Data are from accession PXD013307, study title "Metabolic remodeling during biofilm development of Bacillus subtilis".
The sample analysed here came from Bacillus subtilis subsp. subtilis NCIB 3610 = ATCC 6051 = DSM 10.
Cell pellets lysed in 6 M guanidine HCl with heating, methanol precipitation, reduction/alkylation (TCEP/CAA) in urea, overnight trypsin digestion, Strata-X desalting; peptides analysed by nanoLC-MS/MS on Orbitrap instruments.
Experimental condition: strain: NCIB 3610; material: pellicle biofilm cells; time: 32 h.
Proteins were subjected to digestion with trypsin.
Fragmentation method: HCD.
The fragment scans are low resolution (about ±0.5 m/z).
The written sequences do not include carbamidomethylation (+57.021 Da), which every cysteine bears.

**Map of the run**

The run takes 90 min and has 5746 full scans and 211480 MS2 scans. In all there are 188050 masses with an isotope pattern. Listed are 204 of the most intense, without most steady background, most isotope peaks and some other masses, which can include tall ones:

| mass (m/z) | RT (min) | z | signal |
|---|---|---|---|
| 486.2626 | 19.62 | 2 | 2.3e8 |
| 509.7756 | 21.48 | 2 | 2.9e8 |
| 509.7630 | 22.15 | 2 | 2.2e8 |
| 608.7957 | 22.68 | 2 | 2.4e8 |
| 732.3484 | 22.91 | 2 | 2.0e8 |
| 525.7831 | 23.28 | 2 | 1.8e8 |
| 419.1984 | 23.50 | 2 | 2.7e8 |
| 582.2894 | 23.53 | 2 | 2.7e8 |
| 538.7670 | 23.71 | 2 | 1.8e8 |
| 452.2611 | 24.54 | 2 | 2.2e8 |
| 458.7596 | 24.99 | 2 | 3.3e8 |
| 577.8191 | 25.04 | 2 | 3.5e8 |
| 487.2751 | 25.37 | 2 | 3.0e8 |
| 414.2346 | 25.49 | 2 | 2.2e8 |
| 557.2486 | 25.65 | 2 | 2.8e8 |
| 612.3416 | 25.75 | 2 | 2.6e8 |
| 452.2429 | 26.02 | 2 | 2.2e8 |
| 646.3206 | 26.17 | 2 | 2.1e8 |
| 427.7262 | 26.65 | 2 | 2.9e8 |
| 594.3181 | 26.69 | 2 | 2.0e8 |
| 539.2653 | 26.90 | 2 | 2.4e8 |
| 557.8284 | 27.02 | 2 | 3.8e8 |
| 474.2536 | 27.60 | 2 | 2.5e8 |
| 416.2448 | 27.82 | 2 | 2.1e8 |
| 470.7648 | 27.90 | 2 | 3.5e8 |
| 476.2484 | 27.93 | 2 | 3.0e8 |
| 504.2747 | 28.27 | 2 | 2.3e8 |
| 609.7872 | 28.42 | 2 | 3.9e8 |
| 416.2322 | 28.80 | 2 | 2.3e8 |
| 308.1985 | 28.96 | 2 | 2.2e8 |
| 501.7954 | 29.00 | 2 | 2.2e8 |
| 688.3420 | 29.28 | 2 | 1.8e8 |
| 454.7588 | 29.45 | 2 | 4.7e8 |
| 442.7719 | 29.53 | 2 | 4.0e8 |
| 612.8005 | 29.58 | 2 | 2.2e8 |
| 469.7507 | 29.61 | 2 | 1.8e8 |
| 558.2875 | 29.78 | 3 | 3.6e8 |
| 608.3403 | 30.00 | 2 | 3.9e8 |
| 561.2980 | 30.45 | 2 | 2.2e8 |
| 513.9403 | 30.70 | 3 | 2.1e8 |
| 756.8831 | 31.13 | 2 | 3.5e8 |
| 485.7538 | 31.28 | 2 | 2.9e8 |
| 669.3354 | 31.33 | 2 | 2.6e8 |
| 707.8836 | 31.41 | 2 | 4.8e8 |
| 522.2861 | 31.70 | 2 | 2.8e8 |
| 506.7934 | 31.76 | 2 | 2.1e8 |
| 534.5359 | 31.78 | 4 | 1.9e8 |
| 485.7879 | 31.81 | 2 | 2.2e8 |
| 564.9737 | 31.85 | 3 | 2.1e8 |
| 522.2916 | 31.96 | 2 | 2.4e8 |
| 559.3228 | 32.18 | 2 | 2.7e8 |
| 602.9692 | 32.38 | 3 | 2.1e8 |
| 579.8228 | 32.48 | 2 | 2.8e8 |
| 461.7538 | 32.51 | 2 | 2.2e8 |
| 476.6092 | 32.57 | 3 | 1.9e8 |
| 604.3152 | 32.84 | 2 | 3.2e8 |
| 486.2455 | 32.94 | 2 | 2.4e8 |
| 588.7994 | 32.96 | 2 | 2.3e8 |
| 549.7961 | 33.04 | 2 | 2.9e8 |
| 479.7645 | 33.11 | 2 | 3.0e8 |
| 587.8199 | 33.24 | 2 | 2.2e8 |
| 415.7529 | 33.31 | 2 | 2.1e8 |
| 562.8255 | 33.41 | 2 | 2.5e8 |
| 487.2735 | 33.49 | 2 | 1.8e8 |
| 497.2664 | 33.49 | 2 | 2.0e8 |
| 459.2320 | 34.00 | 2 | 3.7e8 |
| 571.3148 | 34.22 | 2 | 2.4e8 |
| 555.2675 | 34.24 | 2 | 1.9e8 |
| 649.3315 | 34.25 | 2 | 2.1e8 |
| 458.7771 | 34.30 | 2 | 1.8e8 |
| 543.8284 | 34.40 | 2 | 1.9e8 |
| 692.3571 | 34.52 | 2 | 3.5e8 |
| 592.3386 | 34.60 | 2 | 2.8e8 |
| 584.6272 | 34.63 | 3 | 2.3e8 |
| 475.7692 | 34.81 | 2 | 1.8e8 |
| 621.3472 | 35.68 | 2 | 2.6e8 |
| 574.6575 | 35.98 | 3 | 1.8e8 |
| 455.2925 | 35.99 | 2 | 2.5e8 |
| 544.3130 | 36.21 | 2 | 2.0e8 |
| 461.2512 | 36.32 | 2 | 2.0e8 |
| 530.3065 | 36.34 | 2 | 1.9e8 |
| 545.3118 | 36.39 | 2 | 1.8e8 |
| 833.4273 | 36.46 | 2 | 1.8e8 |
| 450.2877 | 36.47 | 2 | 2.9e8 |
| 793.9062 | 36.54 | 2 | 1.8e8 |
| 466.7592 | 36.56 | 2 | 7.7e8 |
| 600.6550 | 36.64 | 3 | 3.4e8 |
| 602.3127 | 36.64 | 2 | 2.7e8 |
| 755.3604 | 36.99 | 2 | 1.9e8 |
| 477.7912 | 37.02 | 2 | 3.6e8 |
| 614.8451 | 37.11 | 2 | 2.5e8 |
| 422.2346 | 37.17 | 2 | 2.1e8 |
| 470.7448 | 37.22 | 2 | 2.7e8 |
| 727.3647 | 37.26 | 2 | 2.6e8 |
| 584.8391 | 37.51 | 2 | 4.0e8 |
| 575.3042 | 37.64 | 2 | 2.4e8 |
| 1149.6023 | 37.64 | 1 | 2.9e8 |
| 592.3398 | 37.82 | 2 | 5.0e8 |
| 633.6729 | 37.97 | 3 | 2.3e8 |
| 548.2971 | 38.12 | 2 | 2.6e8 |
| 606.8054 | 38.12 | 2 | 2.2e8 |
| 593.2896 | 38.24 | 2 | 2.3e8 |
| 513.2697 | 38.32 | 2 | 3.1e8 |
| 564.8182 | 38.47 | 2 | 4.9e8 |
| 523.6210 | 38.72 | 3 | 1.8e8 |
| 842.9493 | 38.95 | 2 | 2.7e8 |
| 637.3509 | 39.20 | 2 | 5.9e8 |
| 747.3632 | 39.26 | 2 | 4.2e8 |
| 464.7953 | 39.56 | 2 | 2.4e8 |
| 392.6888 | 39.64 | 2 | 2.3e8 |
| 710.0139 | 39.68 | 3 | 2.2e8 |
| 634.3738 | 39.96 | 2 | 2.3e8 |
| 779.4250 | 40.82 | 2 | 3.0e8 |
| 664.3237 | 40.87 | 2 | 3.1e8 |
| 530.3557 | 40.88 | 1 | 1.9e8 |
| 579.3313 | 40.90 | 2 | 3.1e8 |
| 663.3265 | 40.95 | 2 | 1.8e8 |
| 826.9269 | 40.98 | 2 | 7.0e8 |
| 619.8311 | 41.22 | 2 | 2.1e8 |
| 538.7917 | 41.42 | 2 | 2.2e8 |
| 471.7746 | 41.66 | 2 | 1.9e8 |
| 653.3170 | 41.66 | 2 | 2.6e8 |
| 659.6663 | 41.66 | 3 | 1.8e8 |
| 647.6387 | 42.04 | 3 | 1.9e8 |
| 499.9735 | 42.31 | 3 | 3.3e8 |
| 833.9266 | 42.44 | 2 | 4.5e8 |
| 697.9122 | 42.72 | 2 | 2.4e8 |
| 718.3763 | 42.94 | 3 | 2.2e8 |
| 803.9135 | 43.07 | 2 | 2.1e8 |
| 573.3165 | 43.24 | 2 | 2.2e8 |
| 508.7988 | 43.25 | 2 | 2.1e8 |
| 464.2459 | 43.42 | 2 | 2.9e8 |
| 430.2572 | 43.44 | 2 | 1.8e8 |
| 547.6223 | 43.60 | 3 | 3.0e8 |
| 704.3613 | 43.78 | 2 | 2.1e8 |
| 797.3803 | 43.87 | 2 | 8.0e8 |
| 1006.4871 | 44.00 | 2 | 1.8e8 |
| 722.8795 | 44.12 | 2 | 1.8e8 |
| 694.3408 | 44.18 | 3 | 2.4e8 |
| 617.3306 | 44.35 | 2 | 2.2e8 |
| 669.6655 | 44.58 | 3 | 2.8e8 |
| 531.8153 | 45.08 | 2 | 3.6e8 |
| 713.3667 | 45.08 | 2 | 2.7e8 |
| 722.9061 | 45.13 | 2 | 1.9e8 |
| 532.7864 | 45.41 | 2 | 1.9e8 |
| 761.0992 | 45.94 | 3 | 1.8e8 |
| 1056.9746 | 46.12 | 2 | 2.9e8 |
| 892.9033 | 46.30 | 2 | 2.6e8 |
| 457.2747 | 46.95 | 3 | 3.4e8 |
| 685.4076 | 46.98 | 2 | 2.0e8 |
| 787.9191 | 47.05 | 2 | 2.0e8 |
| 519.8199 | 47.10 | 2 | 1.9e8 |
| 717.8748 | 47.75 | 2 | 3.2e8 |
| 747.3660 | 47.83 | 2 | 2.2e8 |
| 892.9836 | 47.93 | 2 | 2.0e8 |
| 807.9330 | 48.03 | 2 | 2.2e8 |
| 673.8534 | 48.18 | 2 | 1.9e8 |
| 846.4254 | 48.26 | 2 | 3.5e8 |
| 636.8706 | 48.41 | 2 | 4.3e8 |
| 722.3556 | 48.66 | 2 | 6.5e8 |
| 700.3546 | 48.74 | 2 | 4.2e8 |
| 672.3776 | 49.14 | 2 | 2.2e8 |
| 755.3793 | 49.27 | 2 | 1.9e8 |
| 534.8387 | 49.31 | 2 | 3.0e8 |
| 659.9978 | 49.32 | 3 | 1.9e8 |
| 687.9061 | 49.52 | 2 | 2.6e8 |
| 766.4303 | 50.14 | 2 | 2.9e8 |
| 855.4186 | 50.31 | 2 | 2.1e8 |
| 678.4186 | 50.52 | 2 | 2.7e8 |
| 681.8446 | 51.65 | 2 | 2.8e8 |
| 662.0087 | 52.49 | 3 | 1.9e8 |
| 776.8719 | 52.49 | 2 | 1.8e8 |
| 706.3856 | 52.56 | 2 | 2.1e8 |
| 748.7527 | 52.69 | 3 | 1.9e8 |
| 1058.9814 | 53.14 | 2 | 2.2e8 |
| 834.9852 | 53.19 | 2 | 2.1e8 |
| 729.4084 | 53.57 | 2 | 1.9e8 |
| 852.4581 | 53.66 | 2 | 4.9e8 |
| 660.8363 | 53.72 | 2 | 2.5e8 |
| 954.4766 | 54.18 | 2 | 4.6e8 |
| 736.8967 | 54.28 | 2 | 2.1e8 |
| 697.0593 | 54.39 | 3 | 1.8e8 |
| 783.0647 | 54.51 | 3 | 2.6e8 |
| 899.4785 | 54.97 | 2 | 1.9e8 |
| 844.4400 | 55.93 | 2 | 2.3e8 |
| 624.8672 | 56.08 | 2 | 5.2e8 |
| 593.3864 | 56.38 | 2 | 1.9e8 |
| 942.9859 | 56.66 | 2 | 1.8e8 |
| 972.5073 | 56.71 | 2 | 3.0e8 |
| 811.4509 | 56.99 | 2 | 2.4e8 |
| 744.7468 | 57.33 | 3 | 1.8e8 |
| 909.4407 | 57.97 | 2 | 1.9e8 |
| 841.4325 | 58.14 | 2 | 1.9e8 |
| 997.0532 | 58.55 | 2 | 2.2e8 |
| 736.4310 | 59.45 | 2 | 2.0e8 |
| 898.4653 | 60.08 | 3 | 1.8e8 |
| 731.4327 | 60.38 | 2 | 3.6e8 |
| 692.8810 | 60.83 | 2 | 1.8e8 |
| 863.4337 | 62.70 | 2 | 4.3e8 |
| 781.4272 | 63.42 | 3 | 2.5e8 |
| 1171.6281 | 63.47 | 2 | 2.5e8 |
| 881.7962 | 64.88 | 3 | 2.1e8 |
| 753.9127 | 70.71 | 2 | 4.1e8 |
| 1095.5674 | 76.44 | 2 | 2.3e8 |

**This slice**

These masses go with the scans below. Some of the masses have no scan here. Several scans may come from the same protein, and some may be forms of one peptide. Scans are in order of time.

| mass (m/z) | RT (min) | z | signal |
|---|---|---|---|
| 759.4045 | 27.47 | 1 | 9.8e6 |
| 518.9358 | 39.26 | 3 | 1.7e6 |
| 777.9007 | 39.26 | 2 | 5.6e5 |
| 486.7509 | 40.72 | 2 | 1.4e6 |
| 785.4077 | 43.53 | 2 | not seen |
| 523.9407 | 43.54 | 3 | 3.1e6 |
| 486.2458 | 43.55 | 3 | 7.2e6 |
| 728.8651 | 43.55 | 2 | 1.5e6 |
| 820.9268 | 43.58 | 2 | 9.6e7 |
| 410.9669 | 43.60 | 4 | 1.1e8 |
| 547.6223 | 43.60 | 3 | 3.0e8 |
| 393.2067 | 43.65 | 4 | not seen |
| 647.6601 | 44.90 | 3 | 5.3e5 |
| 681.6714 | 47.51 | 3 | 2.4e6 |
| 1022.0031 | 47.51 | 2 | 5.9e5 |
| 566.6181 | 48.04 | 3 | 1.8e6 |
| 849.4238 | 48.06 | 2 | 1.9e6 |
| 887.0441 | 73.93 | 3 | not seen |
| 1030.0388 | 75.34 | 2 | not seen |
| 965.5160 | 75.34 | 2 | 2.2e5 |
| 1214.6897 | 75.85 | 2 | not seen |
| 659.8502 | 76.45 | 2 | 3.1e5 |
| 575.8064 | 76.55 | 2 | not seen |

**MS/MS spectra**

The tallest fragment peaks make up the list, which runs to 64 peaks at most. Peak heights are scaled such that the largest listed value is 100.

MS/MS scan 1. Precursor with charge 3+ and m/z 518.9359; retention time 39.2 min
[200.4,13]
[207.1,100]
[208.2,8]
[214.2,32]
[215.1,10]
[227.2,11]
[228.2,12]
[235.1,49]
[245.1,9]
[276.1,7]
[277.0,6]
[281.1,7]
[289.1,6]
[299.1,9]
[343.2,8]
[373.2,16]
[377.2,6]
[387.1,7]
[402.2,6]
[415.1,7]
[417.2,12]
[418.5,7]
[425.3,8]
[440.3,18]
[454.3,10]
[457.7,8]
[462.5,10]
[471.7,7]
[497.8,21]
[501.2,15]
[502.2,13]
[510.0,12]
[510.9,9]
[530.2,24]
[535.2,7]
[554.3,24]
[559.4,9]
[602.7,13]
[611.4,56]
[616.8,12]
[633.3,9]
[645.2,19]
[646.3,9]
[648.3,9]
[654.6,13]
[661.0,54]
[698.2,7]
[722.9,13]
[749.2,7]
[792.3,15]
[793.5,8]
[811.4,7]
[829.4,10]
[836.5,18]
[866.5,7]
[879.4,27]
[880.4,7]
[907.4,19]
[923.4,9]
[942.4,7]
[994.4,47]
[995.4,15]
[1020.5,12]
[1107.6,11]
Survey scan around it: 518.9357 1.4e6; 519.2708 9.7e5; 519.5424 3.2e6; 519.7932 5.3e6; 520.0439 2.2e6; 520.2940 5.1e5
Match: AYVNIDSFDINRK
Estimated probability: 0.99
Next best: nothing close
Protein: ECF RNA polymerase sigma factor SigW (sigW, Q45585)
Interpreted peaks: y3 +NRK (417.2), y4 +I (530.2), y5 +D (645.2), y6 +F (792.3), y7 +S (879.4), y7^2 (440.3), y8 +D (994.4), y8^2 (497.8), y9 +I (1107.6), y9^2 (554.3), y10^2 +N (611.4), y11^2 +V (661.0), b2 +AY (235.1), b5^2 +VNI (281.1), b7-H2O^2 (373.2), a2 (207.1), y5+i (646.3), y7+i (880.4), y8+i (995.4)

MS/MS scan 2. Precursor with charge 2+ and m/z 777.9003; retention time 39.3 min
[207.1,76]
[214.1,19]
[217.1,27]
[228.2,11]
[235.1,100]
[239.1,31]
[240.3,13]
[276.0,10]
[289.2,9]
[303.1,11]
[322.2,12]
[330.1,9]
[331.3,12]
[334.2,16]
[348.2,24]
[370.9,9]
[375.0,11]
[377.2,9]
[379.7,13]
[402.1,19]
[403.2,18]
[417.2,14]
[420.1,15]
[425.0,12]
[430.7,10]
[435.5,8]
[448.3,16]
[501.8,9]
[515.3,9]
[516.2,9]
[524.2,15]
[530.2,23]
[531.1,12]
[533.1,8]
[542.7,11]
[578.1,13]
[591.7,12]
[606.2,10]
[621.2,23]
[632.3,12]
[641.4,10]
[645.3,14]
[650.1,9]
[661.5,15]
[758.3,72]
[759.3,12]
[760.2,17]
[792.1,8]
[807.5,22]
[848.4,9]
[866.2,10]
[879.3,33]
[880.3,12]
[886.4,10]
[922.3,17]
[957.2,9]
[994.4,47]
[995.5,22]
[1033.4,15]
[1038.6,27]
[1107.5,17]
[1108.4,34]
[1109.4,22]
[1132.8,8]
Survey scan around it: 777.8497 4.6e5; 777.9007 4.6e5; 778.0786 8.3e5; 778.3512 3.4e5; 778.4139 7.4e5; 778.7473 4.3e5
The same neutral mass as scan 1, at another charge and at about the same time. The peaks in common include scan 1's b2, y3, y4, y5, y7, y8 and y9.
Match: AYVNIDSFDINRK
Estimated probability: 0.99
Next best: nothing close
Protein: ECF RNA polymerase sigma factor SigW (sigW, Q45585)
Interpreted peaks: y2 +RK (303.1), y3 +N (417.2), y4 +I (530.2), y5 +D (645.3), y7 +SF (879.3), y8 +D (994.4), y9 +I (1107.5), b2 +AY (235.1), b3 +V (334.2), b4 +N (448.3), b2-H2O (217.1), a2 (207.1), a4 (420.1), y7+i (880.3), y8+i (995.5)

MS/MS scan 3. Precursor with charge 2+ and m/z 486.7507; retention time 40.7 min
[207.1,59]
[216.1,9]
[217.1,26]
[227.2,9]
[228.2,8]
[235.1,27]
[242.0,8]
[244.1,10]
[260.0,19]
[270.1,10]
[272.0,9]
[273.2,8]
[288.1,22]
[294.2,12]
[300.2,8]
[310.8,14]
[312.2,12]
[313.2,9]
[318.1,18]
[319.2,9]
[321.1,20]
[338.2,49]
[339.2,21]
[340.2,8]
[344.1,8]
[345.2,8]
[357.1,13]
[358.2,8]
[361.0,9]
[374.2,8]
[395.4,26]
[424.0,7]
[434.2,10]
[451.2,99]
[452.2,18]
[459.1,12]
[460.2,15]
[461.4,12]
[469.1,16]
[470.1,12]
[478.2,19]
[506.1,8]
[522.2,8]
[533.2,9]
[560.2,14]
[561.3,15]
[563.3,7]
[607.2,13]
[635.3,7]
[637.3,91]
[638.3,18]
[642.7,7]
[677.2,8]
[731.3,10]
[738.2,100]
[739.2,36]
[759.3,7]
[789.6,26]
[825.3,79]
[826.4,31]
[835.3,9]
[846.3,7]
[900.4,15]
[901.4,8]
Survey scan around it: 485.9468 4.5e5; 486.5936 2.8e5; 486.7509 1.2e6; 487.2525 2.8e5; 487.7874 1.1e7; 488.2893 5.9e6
Match: FSTWLYR
Estimated probability: 0.99
Next best: nothing close
Protein: ECF RNA polymerase sigma factor SigW (sigW, Q45585)
Interpreted peaks: y2 +YR (338.2), y3 +L (451.2), y4 +W (637.3), y5 +T (738.2), y6 +S (825.3), b2 +FS (235.1), b4 +TW (522.2), b5 +L (635.3), y2-NH3 (321.1), y3-NH3 (434.2), b2-H2O (217.1), b3-H2O (318.1), a2 (207.1), y3+i (452.2), y4+i (638.3), y5+i (739.2), y6+i (826.4)

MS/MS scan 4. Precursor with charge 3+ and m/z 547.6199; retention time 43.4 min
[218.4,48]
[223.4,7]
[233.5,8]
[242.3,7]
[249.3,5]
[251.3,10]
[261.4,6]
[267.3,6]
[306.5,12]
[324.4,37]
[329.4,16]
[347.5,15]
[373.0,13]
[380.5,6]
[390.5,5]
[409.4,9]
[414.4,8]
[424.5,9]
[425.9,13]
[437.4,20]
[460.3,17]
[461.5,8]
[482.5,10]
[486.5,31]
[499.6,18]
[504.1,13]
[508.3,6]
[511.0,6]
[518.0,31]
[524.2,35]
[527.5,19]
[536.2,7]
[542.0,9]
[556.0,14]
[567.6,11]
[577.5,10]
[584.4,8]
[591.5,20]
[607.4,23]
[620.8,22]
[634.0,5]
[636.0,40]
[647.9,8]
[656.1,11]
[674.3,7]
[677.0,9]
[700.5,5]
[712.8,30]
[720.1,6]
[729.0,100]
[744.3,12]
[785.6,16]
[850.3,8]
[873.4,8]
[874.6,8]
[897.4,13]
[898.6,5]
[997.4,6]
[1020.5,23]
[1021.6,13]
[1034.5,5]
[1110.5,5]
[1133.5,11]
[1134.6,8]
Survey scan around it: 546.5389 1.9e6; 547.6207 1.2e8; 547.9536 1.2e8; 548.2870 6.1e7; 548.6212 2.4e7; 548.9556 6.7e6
Match: ALGEHLFEHFIEAK
Estimated probability: 0.99
Next best: nothing close
Protein: Glutamine synthetase (glnA, P12425)
Interpreted peaks: y2 +AK (218.4), y3 +E (347.5), y4 +I (460.3), y5 +F (607.4), y6 +H (744.3), y7 +E (873.4), y7^2 (437.4), y8 +F (1020.5), y8^2 (511.0), y9 +L (1133.5), y9^2 (567.6), y10^2 +H (636.0), y10^3 (424.5), y11^2 +E (700.5), y12^2 +G (729.0), y12^3 (486.5), y13^2 +L (785.6), y13^3 (524.2), b3 +ALG (242.3), b5 +EH (508.3), b8 +LFE (897.4), b9 +H (1034.5), b9^2 (518.0), b10^2 +F (591.5), b11^2 +I (647.9), b12^2 +E (712.8), p-H2O^3 (542.0), b8+i (898.6), y8+i (1021.6), y9+i (1134.6)

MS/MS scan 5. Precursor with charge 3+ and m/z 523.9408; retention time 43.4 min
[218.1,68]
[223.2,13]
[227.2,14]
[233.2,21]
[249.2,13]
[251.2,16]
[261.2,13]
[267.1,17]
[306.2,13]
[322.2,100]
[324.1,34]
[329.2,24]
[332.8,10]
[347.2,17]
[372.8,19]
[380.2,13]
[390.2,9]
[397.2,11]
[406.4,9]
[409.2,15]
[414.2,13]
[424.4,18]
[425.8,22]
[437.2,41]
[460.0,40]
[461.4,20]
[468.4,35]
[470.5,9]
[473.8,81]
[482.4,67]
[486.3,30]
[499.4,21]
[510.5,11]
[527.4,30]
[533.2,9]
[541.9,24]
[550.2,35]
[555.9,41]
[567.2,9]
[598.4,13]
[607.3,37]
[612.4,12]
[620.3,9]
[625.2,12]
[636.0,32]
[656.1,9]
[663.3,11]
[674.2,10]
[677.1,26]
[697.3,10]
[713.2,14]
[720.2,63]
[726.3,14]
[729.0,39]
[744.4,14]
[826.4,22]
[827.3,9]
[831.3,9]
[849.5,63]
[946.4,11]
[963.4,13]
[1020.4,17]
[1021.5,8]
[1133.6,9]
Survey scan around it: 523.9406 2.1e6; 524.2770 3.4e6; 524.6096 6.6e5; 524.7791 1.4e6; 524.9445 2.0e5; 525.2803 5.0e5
Relative to scan 4, the neutral mass is about 71.04 Da lighter. Recurring here: that scan's y3, y5, y6, y8, y9, y9^2, y10^2 and y12^2. Shifted by that mass, divided by the ion's charge: scan 4's b8 to 826.4 (b7 here), b9 to 963.4 (b8 here), b9^2 to 482.4 (b8^2 here), b10^2 to 555.9 (b9^2 here), b11^2 to 612.4 (b10^2 here).
Match: LGEHLFEHFIEAK
Estimated probability: 0.99
Next best: nothing close
Protein: Glutamine synthetase (glnA, P12425)
Interpreted peaks: y2 +AK (218.1), y3 +E (347.2), y5 +FI (607.3), y6 +H (744.4), y6^2 (372.8), y8 +FE (1020.4), y9 +L (1133.6), y9^2 (567.2), y10^2 +H (636.0), y12^2 +GE (729.0), b5 (550.2), b6 +F (697.3), b7 +E (826.4), b7^2 (414.2), b8 +H (963.4), b8^2 (482.4), b9^2 +F (555.9), b10^2 +I (612.4), b11^2 +E (677.1), b4 or y7^2 (437.2), b7+i (827.3), y8+i (1021.5)

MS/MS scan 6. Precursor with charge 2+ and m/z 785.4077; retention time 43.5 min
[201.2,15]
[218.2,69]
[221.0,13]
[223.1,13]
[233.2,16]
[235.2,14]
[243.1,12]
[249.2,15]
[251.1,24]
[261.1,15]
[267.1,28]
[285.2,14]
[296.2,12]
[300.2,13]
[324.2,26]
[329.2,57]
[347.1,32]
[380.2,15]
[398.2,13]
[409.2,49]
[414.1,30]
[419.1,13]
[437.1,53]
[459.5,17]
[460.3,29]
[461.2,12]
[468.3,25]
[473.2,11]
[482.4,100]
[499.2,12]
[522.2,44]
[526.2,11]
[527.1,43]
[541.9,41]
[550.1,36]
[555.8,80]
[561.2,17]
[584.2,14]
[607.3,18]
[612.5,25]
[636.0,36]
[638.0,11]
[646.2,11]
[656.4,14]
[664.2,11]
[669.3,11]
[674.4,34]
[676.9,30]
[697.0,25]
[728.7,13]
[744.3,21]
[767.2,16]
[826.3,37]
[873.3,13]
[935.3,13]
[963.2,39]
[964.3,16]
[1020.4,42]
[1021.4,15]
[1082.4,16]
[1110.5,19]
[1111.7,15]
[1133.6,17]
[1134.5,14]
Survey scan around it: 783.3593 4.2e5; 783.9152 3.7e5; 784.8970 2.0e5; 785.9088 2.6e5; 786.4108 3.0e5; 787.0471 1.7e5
The same neutral mass as scan 5, in a different charge state and at about the same time. Shared peaks include scan 5's b11^2, y2, y3, y5, y6, y8, y9 and y10^2.
Match: LGEHLFEHFIEAK
Estimated probability: 0.99
Next best: nothing close
Protein: Glutamine synthetase (glnA, P12425)
Interpreted peaks: y2 +AK (218.2), y3 +E (347.1), y4 +I (460.3), y5 +F (607.3), y6 +H (744.3), y7 +E (873.3), y8 +F (1020.4), y9 +L (1133.6), y10^2 +H (636.0), b3 +LGE (300.2), b4 +H (437.1), b5 +L (550.1), b7 +FE (826.3), b8 +H (963.2), b8^2 (482.4), b9 +F (1110.5), b9^2 (555.8), b11^2 +IE (676.9), b4-H2O (419.1), a5 (522.2), y4+i (461.2), b8+i (964.3), y8+i (1021.4), y9+i (1134.5)

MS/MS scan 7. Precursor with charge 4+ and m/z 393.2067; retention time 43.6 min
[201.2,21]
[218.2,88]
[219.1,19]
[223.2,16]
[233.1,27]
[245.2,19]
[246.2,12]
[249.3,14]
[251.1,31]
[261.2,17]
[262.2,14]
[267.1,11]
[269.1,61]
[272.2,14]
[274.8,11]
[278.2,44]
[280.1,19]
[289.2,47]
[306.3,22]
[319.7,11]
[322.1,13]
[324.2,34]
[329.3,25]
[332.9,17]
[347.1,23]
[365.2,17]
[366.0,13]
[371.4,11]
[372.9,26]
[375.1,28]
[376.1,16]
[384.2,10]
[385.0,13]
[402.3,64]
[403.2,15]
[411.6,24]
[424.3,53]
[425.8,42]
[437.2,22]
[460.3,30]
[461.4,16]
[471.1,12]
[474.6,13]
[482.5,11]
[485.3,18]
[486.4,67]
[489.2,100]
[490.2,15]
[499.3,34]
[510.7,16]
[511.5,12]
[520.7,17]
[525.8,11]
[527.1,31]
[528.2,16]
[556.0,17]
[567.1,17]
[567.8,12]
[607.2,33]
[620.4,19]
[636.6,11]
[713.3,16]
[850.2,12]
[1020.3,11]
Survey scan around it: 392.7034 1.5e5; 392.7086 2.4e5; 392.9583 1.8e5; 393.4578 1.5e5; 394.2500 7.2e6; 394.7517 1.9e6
Same neutral mass as scan 5, at another charge and at about the same time. The peaks in common include scan 5's b8^2, b9^2, y2, y3, y5, y6^2 and y8.
Match: LGEHLFEHFIEAK
Estimated probability: 0.99
Next best: nothing close
Protein: Glutamine synthetase (glnA, P12425)
Interpreted peaks: y2 +AK (218.2), y3 +E (347.1), y4 +I (460.3), y5 +F (607.2), y6^2 +H (372.9), y8 +FE (1020.3), y8^2 (510.7), y10^3 +HL (424.3), y12^3 +GE (486.4), b8^2 (482.5), b9^2 +F (556.0), a3 (272.2), b4 or y7^2 (437.2)

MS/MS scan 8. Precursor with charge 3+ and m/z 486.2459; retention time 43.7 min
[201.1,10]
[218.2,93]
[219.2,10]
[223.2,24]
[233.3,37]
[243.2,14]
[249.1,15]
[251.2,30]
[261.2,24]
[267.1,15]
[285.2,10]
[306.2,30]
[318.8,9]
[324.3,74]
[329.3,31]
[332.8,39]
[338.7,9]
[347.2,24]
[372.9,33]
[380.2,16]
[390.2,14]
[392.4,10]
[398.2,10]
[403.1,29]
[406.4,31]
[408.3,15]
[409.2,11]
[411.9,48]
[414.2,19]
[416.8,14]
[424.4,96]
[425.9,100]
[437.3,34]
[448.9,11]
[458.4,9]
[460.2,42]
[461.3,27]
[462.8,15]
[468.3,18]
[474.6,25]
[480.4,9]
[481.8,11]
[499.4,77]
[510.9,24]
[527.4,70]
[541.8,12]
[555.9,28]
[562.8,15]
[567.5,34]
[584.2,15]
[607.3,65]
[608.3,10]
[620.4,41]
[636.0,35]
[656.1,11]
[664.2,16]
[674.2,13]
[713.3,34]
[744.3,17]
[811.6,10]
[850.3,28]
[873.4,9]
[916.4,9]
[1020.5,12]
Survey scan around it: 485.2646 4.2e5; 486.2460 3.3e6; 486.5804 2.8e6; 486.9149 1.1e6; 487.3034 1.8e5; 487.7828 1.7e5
Against scan 7, this peptide measures about 113.08 Da lighter. Recurring here: scan 7's y2, y3, y4, y5, y6^2, y8, y8^2 and y10^3. Moved by the same mass, divided by the ion's charge: scan 7's b8^2 to 425.9 (b7^2 here), b9^2 to 499.4 (b8^2 here).
Match: GEHLFEHFIEAK
Estimated probability: 0.99
Next best: nothing close
Protein: Glutamine synthetase (glnA, P12425)
Interpreted peaks: y2 +AK (218.2), y3 +E (347.2), y4 +I (460.2), y5 +F (607.3), y6 +H (744.3), y6^2 (372.9), y7 +E (873.4), y8 +F (1020.5), y8^2 (510.9), y9^2 +L (567.5), y10^2 +H (636.0), y10^3 (424.4), b5 (584.2), b6 +E (713.3), b7 +H (850.3), b7^2 (425.9), b8^2 +F (499.4), b9^2 +I (555.9), b10^2 +E (620.4), b11^2 +A (656.1), b7-H2O^2 (416.8), y7^2 or b4 (437.3), p-H2O^3 (480.4), y5+i (608.3)

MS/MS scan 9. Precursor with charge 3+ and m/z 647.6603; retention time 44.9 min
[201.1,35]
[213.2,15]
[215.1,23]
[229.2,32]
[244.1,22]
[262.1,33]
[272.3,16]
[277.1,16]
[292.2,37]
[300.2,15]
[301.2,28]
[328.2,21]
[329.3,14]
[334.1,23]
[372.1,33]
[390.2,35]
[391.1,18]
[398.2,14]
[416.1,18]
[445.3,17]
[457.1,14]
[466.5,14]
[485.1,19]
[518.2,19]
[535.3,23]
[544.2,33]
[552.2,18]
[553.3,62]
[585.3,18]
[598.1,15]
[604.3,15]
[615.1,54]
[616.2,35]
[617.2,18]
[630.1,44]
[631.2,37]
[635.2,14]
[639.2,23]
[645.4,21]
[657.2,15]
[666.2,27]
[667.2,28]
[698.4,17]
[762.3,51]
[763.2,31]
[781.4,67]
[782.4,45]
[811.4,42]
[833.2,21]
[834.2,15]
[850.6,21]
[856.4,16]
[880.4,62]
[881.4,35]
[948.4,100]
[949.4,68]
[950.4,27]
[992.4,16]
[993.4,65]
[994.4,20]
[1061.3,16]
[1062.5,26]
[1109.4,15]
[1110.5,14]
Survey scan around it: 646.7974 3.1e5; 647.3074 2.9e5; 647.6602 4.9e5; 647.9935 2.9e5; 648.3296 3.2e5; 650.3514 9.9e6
Match: KGDQDAFADIVDIYKDK
Estimated probability: 0.99
Next best: nothing close
Protein: ECF RNA polymerase sigma factor SigW (sigW, Q45585)
Interpreted peaks: y2 +DK (262.1), y3 +K (390.2), y4 +Y (553.3), y4^2 (277.1), y6 +DI (781.4), y7 +V (880.4), y8 +I (993.4), b3 +KGD (301.2), b4^2 +Q (215.1), b5 +D (544.2), b6 +A (615.1), b7 +F (762.3), b9 +AD (948.4), b10 +I (1061.3), y2-H2O (244.1), b7+i (763.2), y7+i (881.4), b9+i (949.4), y8+i (994.4)

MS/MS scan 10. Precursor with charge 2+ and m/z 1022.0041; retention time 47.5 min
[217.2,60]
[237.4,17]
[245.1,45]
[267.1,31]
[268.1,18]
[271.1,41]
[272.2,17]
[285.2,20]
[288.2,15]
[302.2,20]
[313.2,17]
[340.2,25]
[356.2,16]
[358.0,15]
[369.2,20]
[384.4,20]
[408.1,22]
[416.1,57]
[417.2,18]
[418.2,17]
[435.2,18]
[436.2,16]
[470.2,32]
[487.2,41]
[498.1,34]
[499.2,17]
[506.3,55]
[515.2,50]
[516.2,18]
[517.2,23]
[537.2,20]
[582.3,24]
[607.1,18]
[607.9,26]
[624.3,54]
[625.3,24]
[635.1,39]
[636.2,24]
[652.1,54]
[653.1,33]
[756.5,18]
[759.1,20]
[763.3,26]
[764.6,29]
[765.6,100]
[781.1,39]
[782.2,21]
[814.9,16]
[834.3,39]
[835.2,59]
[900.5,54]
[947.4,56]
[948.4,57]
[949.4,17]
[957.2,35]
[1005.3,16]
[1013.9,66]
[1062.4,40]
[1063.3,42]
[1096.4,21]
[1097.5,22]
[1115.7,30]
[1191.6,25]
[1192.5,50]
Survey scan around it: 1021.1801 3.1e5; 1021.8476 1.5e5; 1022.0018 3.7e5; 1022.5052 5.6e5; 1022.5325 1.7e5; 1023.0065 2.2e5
Match: MLGNVHEAEDIAQEAFIR
Estimated probability: 0.99
Next best: nothing close
Protein: ECF RNA polymerase sigma factor SigW (sigW, Q45585)
Interpreted peaks: y2 +IR (288.2), y3 +F (435.2), y4 +A (506.3), y5 +E (635.1), y7 +AQ (834.3), y8 +I (947.4), y9 +D (1062.4), y10 +E (1191.6), b2 +ML (245.1), b3 +G (302.2), b4 +N (416.1), b5 +V (515.2), b6 +H (652.1), b7 +E (781.1), b10 +AED (1096.4), b5-NH3 (498.1), b8-NH3 (835.2), a2 (217.2), y6 or b7-H2O (763.3), b5+i (516.2), b7+i (782.2)

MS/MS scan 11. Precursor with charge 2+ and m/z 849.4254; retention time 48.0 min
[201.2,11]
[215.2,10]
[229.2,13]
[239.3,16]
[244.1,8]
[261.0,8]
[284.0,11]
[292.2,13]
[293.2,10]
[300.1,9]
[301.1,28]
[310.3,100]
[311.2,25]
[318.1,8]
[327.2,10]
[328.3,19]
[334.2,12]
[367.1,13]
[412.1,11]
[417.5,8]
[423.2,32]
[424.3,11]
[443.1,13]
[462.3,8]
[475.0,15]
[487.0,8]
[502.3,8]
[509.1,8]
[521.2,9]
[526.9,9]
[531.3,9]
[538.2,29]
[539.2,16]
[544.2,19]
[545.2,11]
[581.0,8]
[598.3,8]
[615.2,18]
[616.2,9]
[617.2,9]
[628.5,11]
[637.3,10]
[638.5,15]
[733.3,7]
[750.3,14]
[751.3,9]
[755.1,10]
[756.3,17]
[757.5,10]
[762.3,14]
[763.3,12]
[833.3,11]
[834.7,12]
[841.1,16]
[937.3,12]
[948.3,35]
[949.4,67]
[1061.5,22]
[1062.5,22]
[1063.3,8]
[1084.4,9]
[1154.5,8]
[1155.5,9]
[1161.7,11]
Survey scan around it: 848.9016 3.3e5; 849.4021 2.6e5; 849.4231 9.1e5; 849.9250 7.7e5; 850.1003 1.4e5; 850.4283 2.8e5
Compared with scan 9, this peptide measures about 243.12 Da lighter. Recurring here: that scan's b3, b5, b6, b7, b9 and b10. Shifted by that mass: scan 9's y4 to 310.3 (y2 here), y6 to 538.2 (y4 here), y7 to 637.3 (y5 here), y8 to 750.3 (y6 here).
Match: KGDQDAFADIVDIYK
Estimated probability: 0.99
Next best: nothing close
Protein: ECF RNA polymerase sigma factor SigW (sigW, Q45585)
Interpreted peaks: y2 +YK (310.3), y3 +I (423.2), y4 +D (538.2), y5 +V (637.3), y6 +I (750.3), y10 (1154.5), b3 +KGD (301.1), b5 +QD (544.2), b6 +A (615.2), b7 +F (762.3), b8 +A (833.3), b9 +D (948.3), b10 +I (1061.5), b11^2 +V (581.0), y2-H2O (292.2), y4-NH3 (521.2), y6-NH3 (733.3), b4-NH3 (412.1), b6-NH3 (598.3), y3+i (424.3), b6+i (616.2)

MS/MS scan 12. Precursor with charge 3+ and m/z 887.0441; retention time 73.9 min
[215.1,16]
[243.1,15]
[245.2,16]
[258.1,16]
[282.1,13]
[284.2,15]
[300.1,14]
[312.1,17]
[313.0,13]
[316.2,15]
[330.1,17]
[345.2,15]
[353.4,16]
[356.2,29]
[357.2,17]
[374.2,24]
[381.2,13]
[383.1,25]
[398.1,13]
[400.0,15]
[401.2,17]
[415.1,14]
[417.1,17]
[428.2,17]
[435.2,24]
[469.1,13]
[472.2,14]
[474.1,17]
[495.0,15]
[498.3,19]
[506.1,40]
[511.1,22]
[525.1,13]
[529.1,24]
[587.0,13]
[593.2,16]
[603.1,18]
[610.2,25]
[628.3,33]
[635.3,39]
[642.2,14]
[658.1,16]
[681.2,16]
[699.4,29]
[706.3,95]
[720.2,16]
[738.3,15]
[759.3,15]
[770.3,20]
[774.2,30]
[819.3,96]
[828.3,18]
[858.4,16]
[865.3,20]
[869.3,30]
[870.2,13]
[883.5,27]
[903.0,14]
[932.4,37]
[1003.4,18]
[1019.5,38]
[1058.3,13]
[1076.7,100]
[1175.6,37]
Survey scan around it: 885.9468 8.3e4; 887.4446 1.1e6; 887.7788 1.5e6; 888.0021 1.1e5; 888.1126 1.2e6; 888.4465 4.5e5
Match: no confident match

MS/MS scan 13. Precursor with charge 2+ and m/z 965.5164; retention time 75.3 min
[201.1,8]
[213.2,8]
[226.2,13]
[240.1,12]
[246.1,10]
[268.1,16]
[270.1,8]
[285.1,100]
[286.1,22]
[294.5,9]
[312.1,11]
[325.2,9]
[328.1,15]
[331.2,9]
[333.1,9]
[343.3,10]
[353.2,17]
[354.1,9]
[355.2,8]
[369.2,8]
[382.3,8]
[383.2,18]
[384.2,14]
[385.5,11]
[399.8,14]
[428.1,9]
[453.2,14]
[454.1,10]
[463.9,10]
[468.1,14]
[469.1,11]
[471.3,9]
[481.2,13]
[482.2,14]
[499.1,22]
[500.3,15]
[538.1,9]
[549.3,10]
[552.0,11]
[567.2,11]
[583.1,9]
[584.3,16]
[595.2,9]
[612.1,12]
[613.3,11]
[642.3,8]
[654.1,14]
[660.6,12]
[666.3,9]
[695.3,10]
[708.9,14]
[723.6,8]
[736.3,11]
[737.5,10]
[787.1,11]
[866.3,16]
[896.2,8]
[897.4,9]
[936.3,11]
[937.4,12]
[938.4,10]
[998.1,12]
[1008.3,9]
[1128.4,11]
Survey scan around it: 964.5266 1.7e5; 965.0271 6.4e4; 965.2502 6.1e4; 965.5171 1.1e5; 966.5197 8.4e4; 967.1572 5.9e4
Match: NGIVDLPATLAEALEEFK
Estimated probability: 0.90
Next best: nothing close
Protein: Glutamine synthetase (glnA, P12425)
Interpreted peaks: y6 (736.3), y8 +AE (936.3), b3 +NGI (285.1), b5 +VD (499.1), b6 +L (612.1), b3-NH3 (268.1), b5-H2O (481.2), b5-NH3 (482.2), b6-NH3 (595.2), a6 (584.3)

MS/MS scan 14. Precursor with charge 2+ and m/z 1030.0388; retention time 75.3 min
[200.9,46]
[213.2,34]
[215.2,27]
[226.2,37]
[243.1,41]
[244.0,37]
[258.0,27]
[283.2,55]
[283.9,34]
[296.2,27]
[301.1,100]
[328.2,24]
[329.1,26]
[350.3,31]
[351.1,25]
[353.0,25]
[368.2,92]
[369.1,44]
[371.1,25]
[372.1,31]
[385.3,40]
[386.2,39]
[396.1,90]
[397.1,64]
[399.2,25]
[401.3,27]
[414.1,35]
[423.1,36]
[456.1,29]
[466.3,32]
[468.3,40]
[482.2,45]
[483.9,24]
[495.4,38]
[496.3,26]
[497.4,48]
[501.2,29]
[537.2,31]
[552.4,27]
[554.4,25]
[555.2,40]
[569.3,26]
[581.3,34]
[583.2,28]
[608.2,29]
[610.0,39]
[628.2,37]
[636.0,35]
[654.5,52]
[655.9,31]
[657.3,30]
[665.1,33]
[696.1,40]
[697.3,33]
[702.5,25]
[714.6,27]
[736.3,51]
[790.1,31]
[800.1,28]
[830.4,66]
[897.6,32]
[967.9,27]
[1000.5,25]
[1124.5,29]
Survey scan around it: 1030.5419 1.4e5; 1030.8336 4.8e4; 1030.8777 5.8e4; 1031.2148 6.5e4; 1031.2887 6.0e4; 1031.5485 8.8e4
Compared with scan 13, the neutral mass is about 129.04 Da heavier. Shared peaks include that scan's y6. Moved by the same mass: that scan's b3 to 414.1 (b4 here), b5 to 628.2 (b6 here).
Match: ENGIVDLPATLAEALEEFK
Estimated probability: 0.90
Next best: nothing close
Protein: Glutamine synthetase (glnA, P12425)
Interpreted peaks: y3 +EFK (423.1), y4 +E (552.4), y5 +L (665.1), y6 +A (736.3), b3 +ENG (301.1), b4 +I (414.1), b6 +VD (628.2), b4-H2O (396.1)

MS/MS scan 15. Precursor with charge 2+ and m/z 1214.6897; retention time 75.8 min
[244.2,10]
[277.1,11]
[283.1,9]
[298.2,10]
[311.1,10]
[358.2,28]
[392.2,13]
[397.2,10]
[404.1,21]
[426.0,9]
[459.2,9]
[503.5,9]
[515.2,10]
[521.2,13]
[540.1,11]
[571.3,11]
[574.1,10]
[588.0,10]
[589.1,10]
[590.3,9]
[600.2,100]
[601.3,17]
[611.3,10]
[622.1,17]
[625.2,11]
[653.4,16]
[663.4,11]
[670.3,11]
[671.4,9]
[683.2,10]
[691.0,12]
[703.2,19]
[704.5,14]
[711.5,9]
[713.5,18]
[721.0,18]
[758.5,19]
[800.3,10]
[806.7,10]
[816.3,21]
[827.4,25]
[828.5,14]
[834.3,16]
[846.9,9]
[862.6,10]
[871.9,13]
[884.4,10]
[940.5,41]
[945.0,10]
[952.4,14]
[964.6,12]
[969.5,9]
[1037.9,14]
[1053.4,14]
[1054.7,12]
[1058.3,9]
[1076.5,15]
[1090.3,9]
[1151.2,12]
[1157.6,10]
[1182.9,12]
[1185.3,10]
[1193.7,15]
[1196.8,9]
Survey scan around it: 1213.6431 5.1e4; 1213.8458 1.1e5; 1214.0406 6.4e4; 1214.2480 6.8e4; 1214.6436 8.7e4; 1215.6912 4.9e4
Match: YIDELSLIEIGEILNIPVGTVK
Estimated probability: 0.99
Next best: nothing close
Protein: ECF RNA polymerase sigma factor SigW (sigW, Q45585)
Interpreted peaks: y4 (404.1), y6 +PV (600.2), y7 +I (713.5), y8 +N (827.4), y9 +L (940.5), y10 +I (1053.4), b2 +YI (277.1), b3 +D (392.2), b4 +E (521.2), b6 +LS (721.0), b7 +L (834.3), b9 +IE (1076.5), b6-H2O (703.2), b7-H2O (816.3), y6+i (601.3), y8+i (828.5)

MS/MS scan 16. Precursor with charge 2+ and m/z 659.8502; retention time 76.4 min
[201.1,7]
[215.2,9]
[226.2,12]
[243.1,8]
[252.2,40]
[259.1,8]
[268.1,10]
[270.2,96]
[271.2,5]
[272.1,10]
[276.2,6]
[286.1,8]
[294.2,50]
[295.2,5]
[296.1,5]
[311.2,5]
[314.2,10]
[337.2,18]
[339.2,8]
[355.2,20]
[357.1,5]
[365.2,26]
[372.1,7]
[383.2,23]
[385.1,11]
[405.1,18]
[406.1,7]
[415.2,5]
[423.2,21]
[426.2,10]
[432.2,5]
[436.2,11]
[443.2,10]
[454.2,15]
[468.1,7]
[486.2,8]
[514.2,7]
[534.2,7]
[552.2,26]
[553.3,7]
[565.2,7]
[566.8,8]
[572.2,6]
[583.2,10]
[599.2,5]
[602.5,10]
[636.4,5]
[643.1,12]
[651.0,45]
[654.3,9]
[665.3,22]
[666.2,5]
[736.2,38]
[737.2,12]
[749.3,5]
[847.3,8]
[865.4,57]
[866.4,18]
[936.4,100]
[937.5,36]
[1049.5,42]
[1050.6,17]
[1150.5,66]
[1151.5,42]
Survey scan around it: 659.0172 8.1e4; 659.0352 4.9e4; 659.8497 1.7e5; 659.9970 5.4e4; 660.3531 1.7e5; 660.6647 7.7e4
Against scan 14, this peptide measures about 740.38 Da lighter. Shared peaks include scan 14's y3, y4, y5 and y6.
Match: PATLAEALEEFK
Estimated probability: 0.99
Next best: nothing close
Protein: Glutamine synthetase (glnA, P12425)
Interpreted peaks: y2 +FK (294.2), y3 +E (423.2), y4 +E (552.2), y5 +L (665.3), y6 +A (736.2), y7 +E (865.4), y8 +A (936.4), y9 +L (1049.5), y10 +T (1150.5), b3 +PAT (270.2), b4 +L (383.2), b5 +A (454.2), b6 +E (583.2), b7 +A (654.3), y2-H2O (276.2), y3-H2O (405.1), y4-H2O (534.2), y7-H2O (847.3), y10-H2O^2 (566.8), b4-H2O (365.2), b5-H2O (436.2), b6-H2O (565.2), b7-H2O (636.4), b8-H2O (749.3), a4 (355.2), a5 (426.2), p-H2O^2 (651.0), y4+i (553.3), y5+i (666.2), y6+i (737.2), y7+i (866.4), y8+i (937.5), y9+i (1050.6), y10+i (1151.5)

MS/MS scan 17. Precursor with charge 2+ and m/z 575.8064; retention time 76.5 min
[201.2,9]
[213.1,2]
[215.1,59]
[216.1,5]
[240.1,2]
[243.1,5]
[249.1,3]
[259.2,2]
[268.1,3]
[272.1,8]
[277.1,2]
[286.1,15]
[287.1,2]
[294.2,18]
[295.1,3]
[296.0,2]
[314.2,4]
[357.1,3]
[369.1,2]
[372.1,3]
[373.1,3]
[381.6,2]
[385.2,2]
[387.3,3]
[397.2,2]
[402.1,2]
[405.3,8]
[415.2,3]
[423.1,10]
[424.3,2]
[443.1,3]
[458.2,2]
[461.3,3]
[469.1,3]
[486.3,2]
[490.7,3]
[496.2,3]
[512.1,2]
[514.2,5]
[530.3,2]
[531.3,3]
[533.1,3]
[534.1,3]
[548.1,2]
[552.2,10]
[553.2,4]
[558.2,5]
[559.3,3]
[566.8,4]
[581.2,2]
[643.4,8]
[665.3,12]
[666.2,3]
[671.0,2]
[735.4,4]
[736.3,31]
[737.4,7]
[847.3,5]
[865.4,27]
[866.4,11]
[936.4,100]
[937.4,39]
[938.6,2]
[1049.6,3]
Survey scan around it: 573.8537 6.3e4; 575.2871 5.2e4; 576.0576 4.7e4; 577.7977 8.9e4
Compared with scan 16, this peptide measures about 168.09 Da lighter. The peaks in common include scan 16's y2, y3, y4, y5, y6, y7, y8 and y9. Moved by the same mass: that scan's b4 to 215.1 (b2 here), b5 to 286.1 (b3 here), b6 to 415.2 (b4 here), b7 to 486.3 (b5 here).
Match: TLAEALEEFK
Estimated probability: 0.99
Next best: nothing close
Protein: Glutamine synthetase (glnA, P12425)
Interpreted peaks: y2 +FK (294.2), y3 +E (423.1), y4 +E (552.2), y5 +L (665.3), y6 +A (736.3), y7 +E (865.4), y8 +A (936.4), y9 +L (1049.6), b2 +TL (215.1), b3 +A (286.1), b4 +E (415.2), b5 +A (486.3), y2-NH3 (277.1), y3-H2O (405.3), y7-H2O (847.3), b3-H2O (268.1), b4-H2O (397.2), a5 (458.2), y3+i (424.3), y4+i (553.2), y5+i (666.2), y6+i (737.4), y7+i (866.4), y8+i (937.4)

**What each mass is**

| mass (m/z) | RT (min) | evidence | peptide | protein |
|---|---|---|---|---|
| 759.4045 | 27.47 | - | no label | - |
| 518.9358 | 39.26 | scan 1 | AYVNIDSFDINRK | sigW |
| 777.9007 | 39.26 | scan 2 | AYVNIDSFDINRK | sigW |
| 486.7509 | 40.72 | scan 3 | FSTWLYR | sigW |
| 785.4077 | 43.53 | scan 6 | LGEHLFEHFIEAK | glnA |
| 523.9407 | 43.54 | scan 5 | LGEHLFEHFIEAK | glnA |
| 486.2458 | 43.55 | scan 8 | GEHLFEHFIEAK | glnA |
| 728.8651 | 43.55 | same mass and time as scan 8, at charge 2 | GEHLFEHFIEAK | glnA |
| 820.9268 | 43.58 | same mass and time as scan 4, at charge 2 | ALGEHLFEHFIEAK | glnA |
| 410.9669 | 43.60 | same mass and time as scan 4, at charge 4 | ALGEHLFEHFIEAK | glnA |
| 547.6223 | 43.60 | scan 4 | ALGEHLFEHFIEAK | glnA |
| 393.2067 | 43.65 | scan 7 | LGEHLFEHFIEAK | glnA |
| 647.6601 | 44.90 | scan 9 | KGDQDAFADIVDIYKDK | sigW |
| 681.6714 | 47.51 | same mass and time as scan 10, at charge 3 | MLGNVHEAEDIAQEAFIR | sigW |
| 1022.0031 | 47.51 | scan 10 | MLGNVHEAEDIAQEAFIR | sigW |
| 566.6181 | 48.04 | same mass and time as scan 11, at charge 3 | KGDQDAFADIVDIYK | sigW |
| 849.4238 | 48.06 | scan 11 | KGDQDAFADIVDIYK | sigW |
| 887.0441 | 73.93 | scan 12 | no label | - |
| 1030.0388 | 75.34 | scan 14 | ENGIVDLPATLAEALEEFK | glnA |
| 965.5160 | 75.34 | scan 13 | NGIVDLPATLAEALEEFK | glnA |
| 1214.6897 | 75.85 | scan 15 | YIDELSLIEIGEILNIPVGTVK | sigW |
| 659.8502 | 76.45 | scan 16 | PATLAEALEEFK | glnA |
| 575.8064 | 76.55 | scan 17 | TLAEALEEFK | glnA |

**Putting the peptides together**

- Scans 1, 2, 3, 9, 10, 11 and 15: 6 peptides of ECF RNA polymerase sigma factor SigW (sigW, Q45585). These scans cover residues 14-30, 38-75 and 149-170 of its 187 residues.
- Scans 4, 5, 6, 7, 8, 13, 14, 16 and 17: 7 peptides of Glutamine synthetase (glnA, P12425). These scans cover residues 382-400 and 408-421 of its 444 residues.